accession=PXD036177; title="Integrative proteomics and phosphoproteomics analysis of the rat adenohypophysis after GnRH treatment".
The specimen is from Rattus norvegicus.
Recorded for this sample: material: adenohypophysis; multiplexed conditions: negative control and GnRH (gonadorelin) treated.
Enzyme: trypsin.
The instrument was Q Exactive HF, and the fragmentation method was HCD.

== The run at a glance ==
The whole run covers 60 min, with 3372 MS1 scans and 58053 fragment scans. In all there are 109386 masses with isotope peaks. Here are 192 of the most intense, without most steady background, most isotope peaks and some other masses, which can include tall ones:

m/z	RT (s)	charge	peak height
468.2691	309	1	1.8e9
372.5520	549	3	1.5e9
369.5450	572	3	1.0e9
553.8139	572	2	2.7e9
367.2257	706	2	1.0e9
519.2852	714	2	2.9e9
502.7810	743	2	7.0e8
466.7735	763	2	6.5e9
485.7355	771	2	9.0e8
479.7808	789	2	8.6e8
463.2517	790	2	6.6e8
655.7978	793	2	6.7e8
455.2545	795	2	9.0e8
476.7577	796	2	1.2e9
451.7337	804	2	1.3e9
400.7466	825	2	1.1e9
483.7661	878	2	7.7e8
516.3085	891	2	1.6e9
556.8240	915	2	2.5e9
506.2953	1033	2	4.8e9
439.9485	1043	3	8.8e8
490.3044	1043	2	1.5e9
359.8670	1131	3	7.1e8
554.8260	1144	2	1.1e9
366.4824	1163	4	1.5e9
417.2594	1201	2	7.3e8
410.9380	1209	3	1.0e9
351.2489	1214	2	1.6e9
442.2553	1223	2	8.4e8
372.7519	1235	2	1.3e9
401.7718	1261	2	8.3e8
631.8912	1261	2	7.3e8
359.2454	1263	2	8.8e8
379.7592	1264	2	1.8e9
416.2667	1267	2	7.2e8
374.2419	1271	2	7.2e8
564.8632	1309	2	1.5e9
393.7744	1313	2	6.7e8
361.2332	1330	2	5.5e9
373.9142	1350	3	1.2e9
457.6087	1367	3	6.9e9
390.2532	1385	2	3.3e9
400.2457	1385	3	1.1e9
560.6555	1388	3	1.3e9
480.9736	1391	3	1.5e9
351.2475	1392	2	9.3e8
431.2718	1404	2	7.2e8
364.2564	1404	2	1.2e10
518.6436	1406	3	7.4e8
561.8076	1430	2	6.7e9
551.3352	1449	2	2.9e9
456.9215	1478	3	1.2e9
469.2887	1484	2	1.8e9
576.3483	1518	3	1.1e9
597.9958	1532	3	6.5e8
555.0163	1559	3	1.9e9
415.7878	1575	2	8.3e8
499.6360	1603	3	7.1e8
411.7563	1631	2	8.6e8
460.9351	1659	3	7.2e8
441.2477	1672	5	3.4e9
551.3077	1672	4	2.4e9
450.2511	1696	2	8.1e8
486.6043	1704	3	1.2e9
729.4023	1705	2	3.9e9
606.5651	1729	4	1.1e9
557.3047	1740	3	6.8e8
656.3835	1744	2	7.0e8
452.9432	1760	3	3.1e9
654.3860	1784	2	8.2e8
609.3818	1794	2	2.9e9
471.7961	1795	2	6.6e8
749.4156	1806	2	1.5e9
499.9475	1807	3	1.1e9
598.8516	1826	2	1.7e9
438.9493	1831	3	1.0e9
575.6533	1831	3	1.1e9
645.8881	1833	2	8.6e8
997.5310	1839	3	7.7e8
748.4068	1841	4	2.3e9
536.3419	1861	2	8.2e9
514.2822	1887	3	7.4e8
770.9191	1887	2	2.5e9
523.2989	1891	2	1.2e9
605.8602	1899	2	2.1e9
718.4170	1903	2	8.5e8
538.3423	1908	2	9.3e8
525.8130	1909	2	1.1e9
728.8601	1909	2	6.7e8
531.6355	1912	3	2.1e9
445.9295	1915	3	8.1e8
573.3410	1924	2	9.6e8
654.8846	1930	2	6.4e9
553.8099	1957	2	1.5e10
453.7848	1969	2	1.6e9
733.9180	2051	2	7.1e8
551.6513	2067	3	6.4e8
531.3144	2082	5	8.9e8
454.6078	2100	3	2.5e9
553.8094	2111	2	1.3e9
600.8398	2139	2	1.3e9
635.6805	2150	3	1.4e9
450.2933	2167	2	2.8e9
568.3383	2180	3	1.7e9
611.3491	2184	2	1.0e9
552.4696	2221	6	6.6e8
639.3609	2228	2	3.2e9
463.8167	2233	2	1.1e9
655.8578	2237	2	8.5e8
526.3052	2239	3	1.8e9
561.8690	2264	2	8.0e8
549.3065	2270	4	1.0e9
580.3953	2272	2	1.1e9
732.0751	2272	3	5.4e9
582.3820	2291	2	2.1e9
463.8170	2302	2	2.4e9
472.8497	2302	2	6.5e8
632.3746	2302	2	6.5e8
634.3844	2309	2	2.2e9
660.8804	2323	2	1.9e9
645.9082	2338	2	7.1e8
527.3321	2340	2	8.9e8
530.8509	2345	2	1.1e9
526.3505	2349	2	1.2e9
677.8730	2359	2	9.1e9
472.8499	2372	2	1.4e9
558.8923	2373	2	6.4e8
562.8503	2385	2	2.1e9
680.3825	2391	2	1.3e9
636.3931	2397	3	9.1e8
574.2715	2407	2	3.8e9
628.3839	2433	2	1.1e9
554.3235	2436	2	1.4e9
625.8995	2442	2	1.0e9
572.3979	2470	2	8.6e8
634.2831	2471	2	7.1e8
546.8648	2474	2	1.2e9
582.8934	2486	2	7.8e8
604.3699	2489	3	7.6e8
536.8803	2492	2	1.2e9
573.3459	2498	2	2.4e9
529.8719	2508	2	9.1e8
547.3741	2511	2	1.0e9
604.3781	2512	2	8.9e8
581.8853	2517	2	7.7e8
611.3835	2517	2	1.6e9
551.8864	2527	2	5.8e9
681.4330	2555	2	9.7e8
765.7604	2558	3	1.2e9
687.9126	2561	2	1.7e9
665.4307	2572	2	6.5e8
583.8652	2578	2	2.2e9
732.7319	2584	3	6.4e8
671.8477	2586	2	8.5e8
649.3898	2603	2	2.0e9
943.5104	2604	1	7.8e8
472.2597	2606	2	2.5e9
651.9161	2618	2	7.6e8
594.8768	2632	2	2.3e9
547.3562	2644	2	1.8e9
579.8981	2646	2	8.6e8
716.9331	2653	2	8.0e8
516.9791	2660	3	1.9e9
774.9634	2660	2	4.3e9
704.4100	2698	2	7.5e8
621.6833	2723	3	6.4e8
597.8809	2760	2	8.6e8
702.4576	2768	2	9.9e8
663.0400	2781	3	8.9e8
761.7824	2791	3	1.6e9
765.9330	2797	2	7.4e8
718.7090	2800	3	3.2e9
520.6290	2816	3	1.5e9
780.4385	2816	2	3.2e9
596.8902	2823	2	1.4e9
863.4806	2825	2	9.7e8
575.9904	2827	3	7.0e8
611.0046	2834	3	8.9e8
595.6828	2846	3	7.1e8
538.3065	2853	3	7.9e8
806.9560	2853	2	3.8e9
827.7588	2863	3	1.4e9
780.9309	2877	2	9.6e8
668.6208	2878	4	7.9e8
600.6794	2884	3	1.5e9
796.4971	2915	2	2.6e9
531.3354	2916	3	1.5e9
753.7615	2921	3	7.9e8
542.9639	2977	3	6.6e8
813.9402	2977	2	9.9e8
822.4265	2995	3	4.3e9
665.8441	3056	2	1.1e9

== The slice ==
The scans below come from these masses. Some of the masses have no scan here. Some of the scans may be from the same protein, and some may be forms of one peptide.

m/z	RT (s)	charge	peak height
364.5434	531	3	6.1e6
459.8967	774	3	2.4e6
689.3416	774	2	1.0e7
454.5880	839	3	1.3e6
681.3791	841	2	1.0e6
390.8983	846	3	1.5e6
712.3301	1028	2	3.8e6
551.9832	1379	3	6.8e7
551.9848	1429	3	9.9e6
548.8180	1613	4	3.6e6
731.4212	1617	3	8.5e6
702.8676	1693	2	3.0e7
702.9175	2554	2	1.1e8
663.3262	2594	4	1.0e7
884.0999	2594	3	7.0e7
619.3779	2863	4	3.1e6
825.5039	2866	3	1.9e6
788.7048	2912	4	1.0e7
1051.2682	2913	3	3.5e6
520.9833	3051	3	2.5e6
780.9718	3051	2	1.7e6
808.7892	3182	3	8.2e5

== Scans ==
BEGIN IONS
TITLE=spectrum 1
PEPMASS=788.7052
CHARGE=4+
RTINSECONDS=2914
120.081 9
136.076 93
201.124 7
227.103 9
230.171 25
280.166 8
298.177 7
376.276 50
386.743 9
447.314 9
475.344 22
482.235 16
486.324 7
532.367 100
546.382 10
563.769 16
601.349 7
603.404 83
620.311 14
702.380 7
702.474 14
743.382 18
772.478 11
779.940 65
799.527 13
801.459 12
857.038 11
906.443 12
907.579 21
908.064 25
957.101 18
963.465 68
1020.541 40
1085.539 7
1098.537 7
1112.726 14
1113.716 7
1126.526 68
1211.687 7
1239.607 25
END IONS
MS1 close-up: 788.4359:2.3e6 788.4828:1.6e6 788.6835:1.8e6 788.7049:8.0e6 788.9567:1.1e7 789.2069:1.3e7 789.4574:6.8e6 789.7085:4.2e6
Likeliest peptide: [+229.1629]-PSAEEYGYIVTDQK[+229.1629]PLSLVAGVK[+229.1629]
Estimated probability: 99%
Other contenders: none in contention
Protein: Receptor-type tyrosine-protein phosphatase-like N (Ptprn, Q63259)
Annotated peaks: 136.076 immonium Y, 201.124 internal VT, 230.171 whole tag, 280.166 internal PLS-H2O, 298.177 internal PLS, 376.276 y1, 475.344 y2, 486.324 internal QK[+229.1629], 532.367 y3, 601.349 internal DQK[+229.1629], 603.404 y4, 702.474 y5, 743.382 b5, 799.527 y11²⁺, 857.038 y12²⁺, 906.443 b6, 957.101 y14²⁺, 963.465 b7, 1020.541 b14²⁺, 1098.537 a8, 1112.726 y9, 1126.526 b8, 1239.607 b9

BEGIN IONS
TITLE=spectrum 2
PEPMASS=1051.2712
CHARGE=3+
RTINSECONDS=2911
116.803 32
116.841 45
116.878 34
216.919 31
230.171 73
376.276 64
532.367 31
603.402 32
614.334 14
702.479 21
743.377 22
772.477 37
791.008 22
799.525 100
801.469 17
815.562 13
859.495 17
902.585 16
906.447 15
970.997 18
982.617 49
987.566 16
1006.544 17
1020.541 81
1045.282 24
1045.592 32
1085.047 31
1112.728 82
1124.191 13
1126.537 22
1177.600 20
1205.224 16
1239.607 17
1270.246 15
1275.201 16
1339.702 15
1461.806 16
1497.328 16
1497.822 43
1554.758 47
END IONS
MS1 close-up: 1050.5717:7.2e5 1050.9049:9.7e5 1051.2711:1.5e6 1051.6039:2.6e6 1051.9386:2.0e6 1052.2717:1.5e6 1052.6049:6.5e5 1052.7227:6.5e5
The same neutral mass as scan 1, at another charge and at about the same time. The peaks in common include scan 1's b9, b14²⁺, y1, y3, y4, y5, y9 and y11²⁺.
Likeliest peptide: [+229.1629]-PSAEEYGYIVTDQK[+229.1629]PLSLVAGVK[+229.1629]
Estimated probability: 99%
Other contenders: none in contention
Protein: Receptor-type tyrosine-protein phosphatase-like N (Ptprn, Q63259)
Annotated peaks: 230.171 whole tag, 376.276 y1, 532.367 y3, 603.402 y4, 614.334 b4, 702.479 y5, 743.377 b5, 791.008 y11-NH3²⁺, 799.525 y11²⁺, 815.562 y6, 902.585 y7, 906.447 b6, 1020.541 b14²⁺, 1045.282 parent-H2O³⁺, 1045.592 parent-NH3³⁺, 1112.728 y9, 1126.537 b8, 1205.224 y18²⁺, 1239.607 b9, 1275.201 b19²⁺, 1554.758 b12

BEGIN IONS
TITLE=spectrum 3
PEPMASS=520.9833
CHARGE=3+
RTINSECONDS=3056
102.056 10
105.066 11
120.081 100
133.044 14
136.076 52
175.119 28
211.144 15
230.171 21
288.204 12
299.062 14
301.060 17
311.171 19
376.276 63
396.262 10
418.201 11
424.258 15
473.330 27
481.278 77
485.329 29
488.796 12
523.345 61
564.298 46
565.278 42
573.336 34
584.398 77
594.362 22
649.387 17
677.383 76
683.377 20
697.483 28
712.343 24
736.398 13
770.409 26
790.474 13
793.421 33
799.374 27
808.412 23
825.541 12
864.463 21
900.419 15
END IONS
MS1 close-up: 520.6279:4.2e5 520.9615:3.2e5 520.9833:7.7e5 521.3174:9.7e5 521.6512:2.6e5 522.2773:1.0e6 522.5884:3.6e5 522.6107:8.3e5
Likeliest peptide: [+229.1629]-LAAVLAGYGVELR
Estimated probability: 99%
Other contenders: none in contention
Protein: Receptor-type tyrosine-protein phosphatase-like N (Ptprn, Q63259)
Annotated peaks: 102.056 immonium E, 136.076 immonium Y, 175.119 y1, 230.171 whole tag, 288.204 y2, 485.329 b3, 573.336 y5, 584.398 b4, 697.483 b5, 736.398 y6, 793.421 y7, 825.541 b7, 864.463 y8
Probable second peptide in the scan: [+229.1629]-NYGLLSC[+57.0215]FK[+229.1629] (3+, m/z 520.63): 376.276 y1, 523.345 y2, 564.298 b3, 677.383 b4, 683.377 y3, 770.409 y4

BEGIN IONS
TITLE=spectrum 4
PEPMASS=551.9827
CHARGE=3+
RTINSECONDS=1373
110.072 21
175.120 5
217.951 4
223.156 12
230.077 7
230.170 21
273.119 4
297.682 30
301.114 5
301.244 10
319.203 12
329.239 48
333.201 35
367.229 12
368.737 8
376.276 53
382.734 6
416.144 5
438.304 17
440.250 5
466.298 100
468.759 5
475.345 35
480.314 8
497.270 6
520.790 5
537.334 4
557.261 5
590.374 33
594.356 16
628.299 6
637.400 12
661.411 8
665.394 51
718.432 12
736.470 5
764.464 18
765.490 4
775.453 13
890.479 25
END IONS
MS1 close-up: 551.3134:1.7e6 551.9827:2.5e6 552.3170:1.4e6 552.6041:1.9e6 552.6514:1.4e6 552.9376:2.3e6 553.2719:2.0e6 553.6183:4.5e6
Likeliest peptide: [+229.1629]-HLGGAVN[+0.9840]GGADVK[+229.1629]
Estimated probability: 99%
Other contenders: none in contention
Protein: Receptor-type tyrosine-protein phosphatase-like N (Ptprn, Q63259)
Annotated peaks: 110.072 immonium H, 230.077 internal N[+0.9840]GG, 230.170 whole tag, 297.682 b4²⁺, 301.114 internal N[+0.9840]GGA, 333.201 b5²⁺, 367.229 b1, 376.276 y1, 382.734 b6²⁺, 440.250 b7²⁺, 468.759 b8²⁺, 475.345 y2, 480.314 b2, 497.270 b9²⁺, 537.334 b3, 590.374 y3, 594.356 b4, 637.400 a5, 661.411 y4, 665.394 b5, 718.432 y5, 736.470 a6, 764.464 b6, 775.453 y6, 890.479 y7

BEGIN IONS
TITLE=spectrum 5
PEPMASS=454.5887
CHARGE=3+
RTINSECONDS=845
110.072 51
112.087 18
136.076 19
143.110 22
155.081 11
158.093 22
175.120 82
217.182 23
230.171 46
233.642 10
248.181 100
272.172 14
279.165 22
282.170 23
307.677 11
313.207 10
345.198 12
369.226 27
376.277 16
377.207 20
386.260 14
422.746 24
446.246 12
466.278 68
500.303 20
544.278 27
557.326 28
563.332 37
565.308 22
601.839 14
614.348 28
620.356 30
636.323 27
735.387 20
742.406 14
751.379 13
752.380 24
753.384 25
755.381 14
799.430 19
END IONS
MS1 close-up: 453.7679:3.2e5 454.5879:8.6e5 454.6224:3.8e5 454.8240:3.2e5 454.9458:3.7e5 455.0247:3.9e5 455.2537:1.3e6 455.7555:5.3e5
Likeliest peptide: [+229.1629]-GVGGGGQGPPPPR
Estimated probability: 99%
Other contenders: none in contention
Protein: Protein PRRC2A (Prrc2a, Q6MG48)
Annotated peaks: 112.087 immonium R-NH3, 155.081 internal GP, 158.093 y1-NH3, 175.120 y1, 230.171 whole tag, 233.642 y4²⁺, 272.172 y2, 282.170 y5²⁺, 369.226 y3, 386.260 b2, 466.278 y4, 500.303 b4, 557.326 b5, 563.332 y5, 614.348 b6, 620.356 y6, 742.406 b7, 799.430 b8

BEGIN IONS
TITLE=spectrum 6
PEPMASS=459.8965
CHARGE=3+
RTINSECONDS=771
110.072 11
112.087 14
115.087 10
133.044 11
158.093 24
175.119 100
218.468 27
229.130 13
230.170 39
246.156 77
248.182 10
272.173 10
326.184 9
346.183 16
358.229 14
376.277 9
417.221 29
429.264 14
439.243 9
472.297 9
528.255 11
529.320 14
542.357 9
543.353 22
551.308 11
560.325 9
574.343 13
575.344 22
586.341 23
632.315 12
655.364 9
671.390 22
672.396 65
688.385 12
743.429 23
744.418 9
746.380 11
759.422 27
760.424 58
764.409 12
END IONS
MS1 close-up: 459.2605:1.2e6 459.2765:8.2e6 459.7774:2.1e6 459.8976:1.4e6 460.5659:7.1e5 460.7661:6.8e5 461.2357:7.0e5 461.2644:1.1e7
Likeliest peptide: [+229.1629]-ELGGC[+57.0215]SQAGNR
Estimated probability: 99%
Other contenders: none in contention
Protein: ArfGAP with FG repeats 2 (Agfg2, A0A8I5ZV55)
Annotated peaks: 112.087 immonium R-NH3, 133.044 immonium C(cam), 158.093 y1-NH3, 175.119 y1, 230.170 whole tag, 346.183 y3, 417.221 y4, 472.297 b2, 528.255 y5-NH3, 529.320 b3, 586.341 b4, 632.315 y6

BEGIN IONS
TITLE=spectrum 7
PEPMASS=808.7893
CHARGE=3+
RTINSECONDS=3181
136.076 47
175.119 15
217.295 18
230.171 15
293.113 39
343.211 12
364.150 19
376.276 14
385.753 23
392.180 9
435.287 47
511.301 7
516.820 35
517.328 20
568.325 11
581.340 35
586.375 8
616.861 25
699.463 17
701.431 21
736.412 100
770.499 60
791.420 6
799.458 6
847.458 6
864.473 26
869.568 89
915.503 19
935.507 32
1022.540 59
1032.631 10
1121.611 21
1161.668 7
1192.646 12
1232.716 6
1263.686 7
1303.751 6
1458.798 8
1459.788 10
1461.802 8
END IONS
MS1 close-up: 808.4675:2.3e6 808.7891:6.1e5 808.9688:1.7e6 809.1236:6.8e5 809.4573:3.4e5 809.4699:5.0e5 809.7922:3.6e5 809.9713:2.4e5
Likeliest peptide: [+229.1629]-IGSVLAVYEAAVSAQPAGPAPAR
Estimated probability: 99%
Other contenders: none in contention
Protein: RNA polymerase II subunit A C-terminal domain phosphatase (Ctdp1, A0A0G2K0J7)
Annotated peaks: 136.076 immonium Y, 175.119 y1, 230.171 whole tag, 293.113 internal YE, 343.211 y3, 364.150 internal YEA, 392.180 internal VYE, 511.301 y5, 568.325 y6, 586.375 b4, 699.463 b5, 736.412 y8, 770.499 b6, 864.473 y9, 869.568 b7, 935.507 y10, 1022.540 y11, 1032.631 b8, 1121.611 y12, 1161.668 b9, 1192.646 y13, 1232.716 b10, 1263.686 y14, 1303.751 b11

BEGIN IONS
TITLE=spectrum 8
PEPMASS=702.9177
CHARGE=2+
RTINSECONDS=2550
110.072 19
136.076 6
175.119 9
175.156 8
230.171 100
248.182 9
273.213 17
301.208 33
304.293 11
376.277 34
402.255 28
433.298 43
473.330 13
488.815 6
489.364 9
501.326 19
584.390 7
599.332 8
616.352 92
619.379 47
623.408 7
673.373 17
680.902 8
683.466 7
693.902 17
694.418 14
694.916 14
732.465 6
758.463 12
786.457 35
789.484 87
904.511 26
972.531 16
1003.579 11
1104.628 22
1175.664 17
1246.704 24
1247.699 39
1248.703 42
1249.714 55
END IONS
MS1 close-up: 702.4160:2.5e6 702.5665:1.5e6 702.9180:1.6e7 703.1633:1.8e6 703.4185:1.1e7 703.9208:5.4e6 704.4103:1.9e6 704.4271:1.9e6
Likeliest peptide: [+229.1629]-ALTSPSWGK[+229.1629]
Estimated probability: 35%
Other contenders: [+229.1629]-ATLSPSWGK[+229.1629] (confidence 5%); [+229.1629]-ALSTPSWGK[+229.1629] (confidence 5%)
Protein: MN1 proto-oncogene, transcriptional regulator (Mn1, D4AAP6), if the peptide is right
Annotated peaks under the best match: 230.171 whole tag, 273.213 a1, 301.208 b1, 376.277 y1, 433.298 y2, 619.379 y3, 758.463 a6, 786.457 b6, 972.531 b7, 1104.628 y8

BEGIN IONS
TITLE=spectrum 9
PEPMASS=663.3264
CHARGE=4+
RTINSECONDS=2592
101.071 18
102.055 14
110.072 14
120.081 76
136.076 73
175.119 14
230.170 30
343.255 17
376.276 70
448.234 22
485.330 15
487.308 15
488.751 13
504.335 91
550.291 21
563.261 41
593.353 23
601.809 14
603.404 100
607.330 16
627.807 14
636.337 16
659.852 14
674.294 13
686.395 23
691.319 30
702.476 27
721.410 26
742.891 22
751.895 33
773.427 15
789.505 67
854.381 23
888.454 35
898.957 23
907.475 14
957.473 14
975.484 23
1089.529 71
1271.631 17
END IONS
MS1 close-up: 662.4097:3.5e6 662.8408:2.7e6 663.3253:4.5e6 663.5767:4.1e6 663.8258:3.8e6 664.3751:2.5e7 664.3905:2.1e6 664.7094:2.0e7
Likeliest peptide: [+229.1629]-LAALGPEGAHGDTTFEYQDLC[+57.0215]R
Estimated probability: 90%
Other contenders: none in contention
Protein: Receptor-type tyrosine-protein phosphatase-like N (Ptprn, Q63259)
Annotated peaks: 101.071 immonium Q, 102.055 immonium E, 110.072 immonium H, 120.081 immonium F, 136.076 immonium Y, 175.119 y1, 230.170 whole tag, 343.255 b1, 448.234 y3, 485.330 b3, 563.261 y4, 659.852 b12²⁺, 674.294 y5-NH3, 691.319 y5, 751.895 b14-H2O²⁺, 854.381 y6, 898.957 b16²⁺

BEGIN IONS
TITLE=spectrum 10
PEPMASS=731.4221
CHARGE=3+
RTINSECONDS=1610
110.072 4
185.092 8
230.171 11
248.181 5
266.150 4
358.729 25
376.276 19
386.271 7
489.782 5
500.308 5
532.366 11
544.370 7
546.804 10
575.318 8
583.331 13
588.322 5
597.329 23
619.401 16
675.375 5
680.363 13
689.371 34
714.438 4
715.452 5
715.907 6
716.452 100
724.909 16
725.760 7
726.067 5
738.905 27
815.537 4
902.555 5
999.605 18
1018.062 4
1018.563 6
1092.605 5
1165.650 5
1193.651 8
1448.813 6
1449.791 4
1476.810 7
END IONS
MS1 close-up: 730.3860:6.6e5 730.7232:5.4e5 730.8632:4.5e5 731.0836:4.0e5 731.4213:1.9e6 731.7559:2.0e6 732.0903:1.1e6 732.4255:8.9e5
Likeliest peptide: [+229.1629]-RPPTAPENTPSVPSGVK[+229.1629]
Estimated probability: 99%
Other contenders: none in contention
Protein: Protein PRRC2A (Prrc2a, Q6MG48)
Annotated peaks: 185.092 internal PS, 230.171 whole tag, 358.729 y5²⁺, 376.276 y1, 386.271 b1, 489.782 b7²⁺, 500.308 y8²⁺, 532.366 y3, 546.804 b8²⁺, 588.322 b9-H2O²⁺, 597.329 b9²⁺, 619.401 y4, 680.363 b11-H2O²⁺, 689.371 b11²⁺, 716.452 y5, 738.905 b12²⁺, 902.555 y7, 999.605 y8, 1092.605 b8, 1165.650 a9, 1193.651 b9, 1448.813 a12, 1476.810 b12

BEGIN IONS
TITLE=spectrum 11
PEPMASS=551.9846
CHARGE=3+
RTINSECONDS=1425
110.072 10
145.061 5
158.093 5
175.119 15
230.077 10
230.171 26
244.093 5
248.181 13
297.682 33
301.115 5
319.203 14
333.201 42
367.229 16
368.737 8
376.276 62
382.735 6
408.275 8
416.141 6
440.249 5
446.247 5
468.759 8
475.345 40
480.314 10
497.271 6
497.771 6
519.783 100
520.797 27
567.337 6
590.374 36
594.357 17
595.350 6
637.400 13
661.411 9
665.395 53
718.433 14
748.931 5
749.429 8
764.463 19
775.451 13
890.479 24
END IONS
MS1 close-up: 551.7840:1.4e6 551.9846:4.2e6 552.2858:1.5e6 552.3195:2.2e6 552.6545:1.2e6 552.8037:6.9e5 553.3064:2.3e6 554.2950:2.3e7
Same precursor as scan 4. Shared peaks include that scan's b9²⁺, y1, y2, y3, y4, y5, y6 and y7.
Likeliest peptide: [+229.1629]-HLGGAVN[+0.9840]GGADVK[+229.1629]
Estimated probability: 99%
Other contenders: none in contention
Protein: Receptor-type tyrosine-protein phosphatase-like N (Ptprn, Q63259)
Annotated peaks: 110.072 immonium H, 230.077 internal N[+0.9840]GG, 230.171 whole tag, 244.093 internal GAD, 297.682 b4²⁺, 301.115 internal N[+0.9840]GGA, 333.201 b5²⁺, 367.229 b1, 376.276 y1, 382.735 b6²⁺, 440.249 b7²⁺, 468.759 b8²⁺, 475.345 y2, 480.314 b2, 497.271 b9²⁺, 497.771 b9²⁺ iso1, 590.374 y3, 594.357 b4, 637.400 a5, 661.411 y4, 665.395 b5, 718.433 y5, 764.463 b6, 775.451 y6, 890.479 y7

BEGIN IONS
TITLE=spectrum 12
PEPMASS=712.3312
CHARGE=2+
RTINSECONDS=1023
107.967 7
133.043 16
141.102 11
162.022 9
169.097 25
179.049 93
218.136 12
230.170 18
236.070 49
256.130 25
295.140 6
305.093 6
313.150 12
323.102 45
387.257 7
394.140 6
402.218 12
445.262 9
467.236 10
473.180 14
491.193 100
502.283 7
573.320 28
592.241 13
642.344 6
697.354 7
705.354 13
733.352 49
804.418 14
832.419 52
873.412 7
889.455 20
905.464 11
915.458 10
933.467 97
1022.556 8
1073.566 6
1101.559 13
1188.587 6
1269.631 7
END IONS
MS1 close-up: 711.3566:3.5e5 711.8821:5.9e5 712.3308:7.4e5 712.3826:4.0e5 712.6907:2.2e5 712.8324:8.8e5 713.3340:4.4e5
Likeliest peptide: [+229.1629]-SQGAC[+57.0215]VTPASGC[+57.0215]
Estimated probability: 99%
Other contenders: none in contention
Protein: GTP-binding protein 1 (Gtpbp1, D2XV59)
Annotated peaks: 133.043 immonium C(cam), 141.102 internal PA-CO, 169.097 internal PA, 179.049 y1, 230.170 whole tag, 236.070 y2, 256.130 internal PAS, 305.093 y3-H2O, 313.150 internal PASG, 323.102 y3, 394.140 y4, 445.262 b2, 473.180 y5-H2O, 491.193 y5, 502.283 b3, 573.320 b4, 592.241 y6, 705.354 a5, 733.352 b5, 832.419 b6, 915.458 b7-H2O, 933.467 b7, 1073.566 a9, 1101.559 b9, 1188.587 b10

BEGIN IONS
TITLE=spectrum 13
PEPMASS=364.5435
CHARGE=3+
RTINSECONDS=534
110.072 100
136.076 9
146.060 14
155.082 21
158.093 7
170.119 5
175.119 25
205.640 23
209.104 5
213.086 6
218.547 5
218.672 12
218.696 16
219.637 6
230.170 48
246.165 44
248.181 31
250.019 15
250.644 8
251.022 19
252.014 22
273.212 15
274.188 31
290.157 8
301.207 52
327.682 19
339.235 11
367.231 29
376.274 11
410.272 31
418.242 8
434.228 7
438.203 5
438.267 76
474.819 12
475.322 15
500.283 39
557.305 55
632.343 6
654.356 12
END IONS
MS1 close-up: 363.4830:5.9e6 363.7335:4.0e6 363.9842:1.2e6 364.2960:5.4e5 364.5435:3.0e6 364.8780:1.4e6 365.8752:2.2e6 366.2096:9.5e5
Likeliest peptide: [+229.1629]-AHPGPEVR
Estimated probability: 99%
Other contenders: none in contention
Protein: RNA polymerase II subunit A C-terminal domain phosphatase (Ctdp1, A0A0G2K0J7)
Annotated peaks: 110.072 immonium H, 155.082 internal PG, 158.093 y1-NH3, 175.119 y1, 219.637 b2²⁺, 230.170 whole tag, 250.644 y4²⁺, 273.212 a1, 274.188 y2, 301.207 b1, 327.682 y6²⁺, 410.272 a2, 438.267 b2, 500.283 y4, 557.305 y5, 654.356 y6

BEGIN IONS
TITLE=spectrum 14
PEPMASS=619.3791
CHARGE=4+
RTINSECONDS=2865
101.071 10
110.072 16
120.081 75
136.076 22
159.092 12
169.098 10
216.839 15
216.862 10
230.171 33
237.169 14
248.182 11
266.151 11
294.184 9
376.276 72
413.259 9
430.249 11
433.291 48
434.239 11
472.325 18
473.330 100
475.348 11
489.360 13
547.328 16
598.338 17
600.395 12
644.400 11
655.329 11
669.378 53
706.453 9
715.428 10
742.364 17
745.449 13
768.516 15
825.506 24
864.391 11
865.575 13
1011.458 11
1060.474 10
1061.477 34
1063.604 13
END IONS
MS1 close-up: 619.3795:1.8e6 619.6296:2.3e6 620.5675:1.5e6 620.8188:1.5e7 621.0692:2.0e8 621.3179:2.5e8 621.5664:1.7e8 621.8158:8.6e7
Likeliest peptide: [+229.1629]-AEPAAPPVTPPAPALPPVVPK[+229.1629]
Estimated probability: 90%
Other contenders: none in contention
Protein: Protein PRRC2A (Prrc2a, Q6MG48)
Annotated peaks: 169.098 internal PA, 230.171 whole tag, 237.169 y2²⁺, 266.151 internal APP, 294.184 internal PPV, 376.276 y1, 430.249 b2, 433.291 y6²⁺, 434.239 internal PAAPP, 473.330 y2, 547.328 internal PPAPAL, 598.338 b4, 669.378 b5, 706.453 y12²⁺, 768.516 y5, 825.506 parent³⁺, 865.575 y6, 1063.604 b9

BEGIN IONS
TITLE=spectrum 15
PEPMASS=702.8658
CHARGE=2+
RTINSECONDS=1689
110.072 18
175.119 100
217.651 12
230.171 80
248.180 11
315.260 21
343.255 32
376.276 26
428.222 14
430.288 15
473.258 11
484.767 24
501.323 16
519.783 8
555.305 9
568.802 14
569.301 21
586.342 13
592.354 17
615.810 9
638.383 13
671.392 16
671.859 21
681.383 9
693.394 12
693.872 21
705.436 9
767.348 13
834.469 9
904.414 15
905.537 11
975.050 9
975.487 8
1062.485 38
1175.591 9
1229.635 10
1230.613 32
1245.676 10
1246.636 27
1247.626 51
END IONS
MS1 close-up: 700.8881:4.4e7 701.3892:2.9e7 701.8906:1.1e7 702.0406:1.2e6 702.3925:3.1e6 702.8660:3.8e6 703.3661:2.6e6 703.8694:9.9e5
Likeliest peptide: [+229.1629]-ISAHGC[+57.0215]LFDR
Estimated probability: 99%
Other contenders: none in contention
Protein: Receptor-type tyrosine-protein phosphatase-like N (Ptprn, Q63259)
Annotated peaks: 110.072 immonium H, 175.119 y1, 230.171 whole tag, 315.260 a1, 343.255 b1, 428.222 b6²⁺, 430.288 b2, 484.767 b7²⁺, 501.323 b3, 615.810 b9²⁺, 638.383 b4, 767.348 y6, 904.414 y7, 1062.485 y9, 1230.613 b9

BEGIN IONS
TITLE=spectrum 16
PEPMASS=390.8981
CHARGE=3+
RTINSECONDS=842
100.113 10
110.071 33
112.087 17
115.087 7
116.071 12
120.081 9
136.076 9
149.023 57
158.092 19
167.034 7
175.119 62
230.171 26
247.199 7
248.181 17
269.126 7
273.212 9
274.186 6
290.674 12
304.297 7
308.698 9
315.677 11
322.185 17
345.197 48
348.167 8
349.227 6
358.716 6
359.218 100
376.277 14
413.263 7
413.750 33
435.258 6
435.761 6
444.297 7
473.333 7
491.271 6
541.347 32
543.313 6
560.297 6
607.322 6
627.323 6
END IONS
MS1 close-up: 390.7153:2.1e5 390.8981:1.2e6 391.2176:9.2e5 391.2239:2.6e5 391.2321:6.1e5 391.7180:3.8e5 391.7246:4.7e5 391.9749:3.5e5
Likeliest peptide: [+229.1629]-DQ[+0.9840]RPGLVR
Estimated probability: 99%
Other contenders: none in contention
Protein: Receptor-type tyrosine-protein phosphatase-like N (Ptprn, Q63259)
Annotated peaks: 112.087 immonium R-NH3, 158.092 y1-NH3, 175.119 y1, 230.171 whole tag, 274.186 y2, 315.677 b3²⁺, 345.197 b1, 349.227 y6²⁺, 413.750 y7²⁺, 444.297 y4, 541.347 y5

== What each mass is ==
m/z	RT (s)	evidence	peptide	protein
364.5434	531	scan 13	[+229.1629]-AHPGPEVR	Ctdp1
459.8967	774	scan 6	[+229.1629]-ELGGC[+57.0215]SQAGNR	Agfg2
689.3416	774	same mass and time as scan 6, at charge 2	[+229.1629]-ELGGC[+57.0215]SQAGNR	Agfg2
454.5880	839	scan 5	[+229.1629]-GVGGGGQGPPPPR	Prrc2a
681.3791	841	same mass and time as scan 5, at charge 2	[+229.1629]-GVGGGGQGPPPPR	Prrc2a
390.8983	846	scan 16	[+229.1629]-DQ[+0.9840]RPGLVR	Ptprn
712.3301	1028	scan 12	[+229.1629]-SQGAC[+57.0215]VTPASGC[+57.0215]	Gtpbp1
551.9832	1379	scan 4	[+229.1629]-HLGGAVN[+0.9840]GGADVK[+229.1629]	Ptprn
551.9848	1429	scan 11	[+229.1629]-HLGGAVN[+0.9840]GGADVK[+229.1629]	Ptprn
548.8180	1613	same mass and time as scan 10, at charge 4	[+229.1629]-RPPTAPENTPSVPSGVK[+229.1629]	Prrc2a
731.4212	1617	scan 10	[+229.1629]-RPPTAPENTPSVPSGVK[+229.1629]	Prrc2a
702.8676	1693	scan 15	[+229.1629]-ISAHGC[+57.0215]LFDR	Ptprn
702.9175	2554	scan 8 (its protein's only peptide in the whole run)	[+229.1629]-ALTSPSWGK[+229.1629] (only a guess)	Mn1, if the peptide is right (rests on one peptide)
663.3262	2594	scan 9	[+229.1629]-LAALGPEGAHGDTTFEYQDLC[+57.0215]R	Ptprn
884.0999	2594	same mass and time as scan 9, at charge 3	[+229.1629]-LAALGPEGAHGDTTFEYQDLC[+57.0215]R	Ptprn
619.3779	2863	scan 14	[+229.1629]-AEPAAPPVTPPAPALPPVVPK[+229.1629]	Prrc2a
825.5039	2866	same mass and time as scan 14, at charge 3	[+229.1629]-AEPAAPPVTPPAPALPPVVPK[+229.1629]	Prrc2a
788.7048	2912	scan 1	[+229.1629]-PSAEEYGYIVTDQK[+229.1629]PLSLVAGVK[+229.1629]	Ptprn
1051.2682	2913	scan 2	[+229.1629]-PSAEEYGYIVTDQK[+229.1629]PLSLVAGVK[+229.1629]	Ptprn
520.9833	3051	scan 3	[+229.1629]-LAAVLAGYGVELR	Ptprn
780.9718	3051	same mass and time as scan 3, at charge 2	[+229.1629]-LAAVLAGYGVELR	Ptprn
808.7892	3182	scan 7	[+229.1629]-IGSVLAVYEAAVSAQPAGPAPAR	Ctdp1

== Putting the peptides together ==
- Scans 1, 2, 3, 4, 9, 11, 15 and 16: 6 peptides of Receptor-type tyrosine-protein phosphatase-like N (Ptprn, Q63259). These scans cover residues 41-50, 341-353, 377-389, 470-492, 616-637 and 951-958 of its 983 residues.
- Scans 5, 10 and 14: 3 peptides of Protein PRRC2A (Prrc2a, Q6MG48). These scans cover residues 124-140, 505-525 and 909-921 of its 2161 residues.
- Scans 7 and 13: 2 peptides of RNA polymerase II subunit A C-terminal domain phosphatase (Ctdp1, A0A0G2K0J7). These scans cover residues 102-124 and 825-832 of its 1030 residues.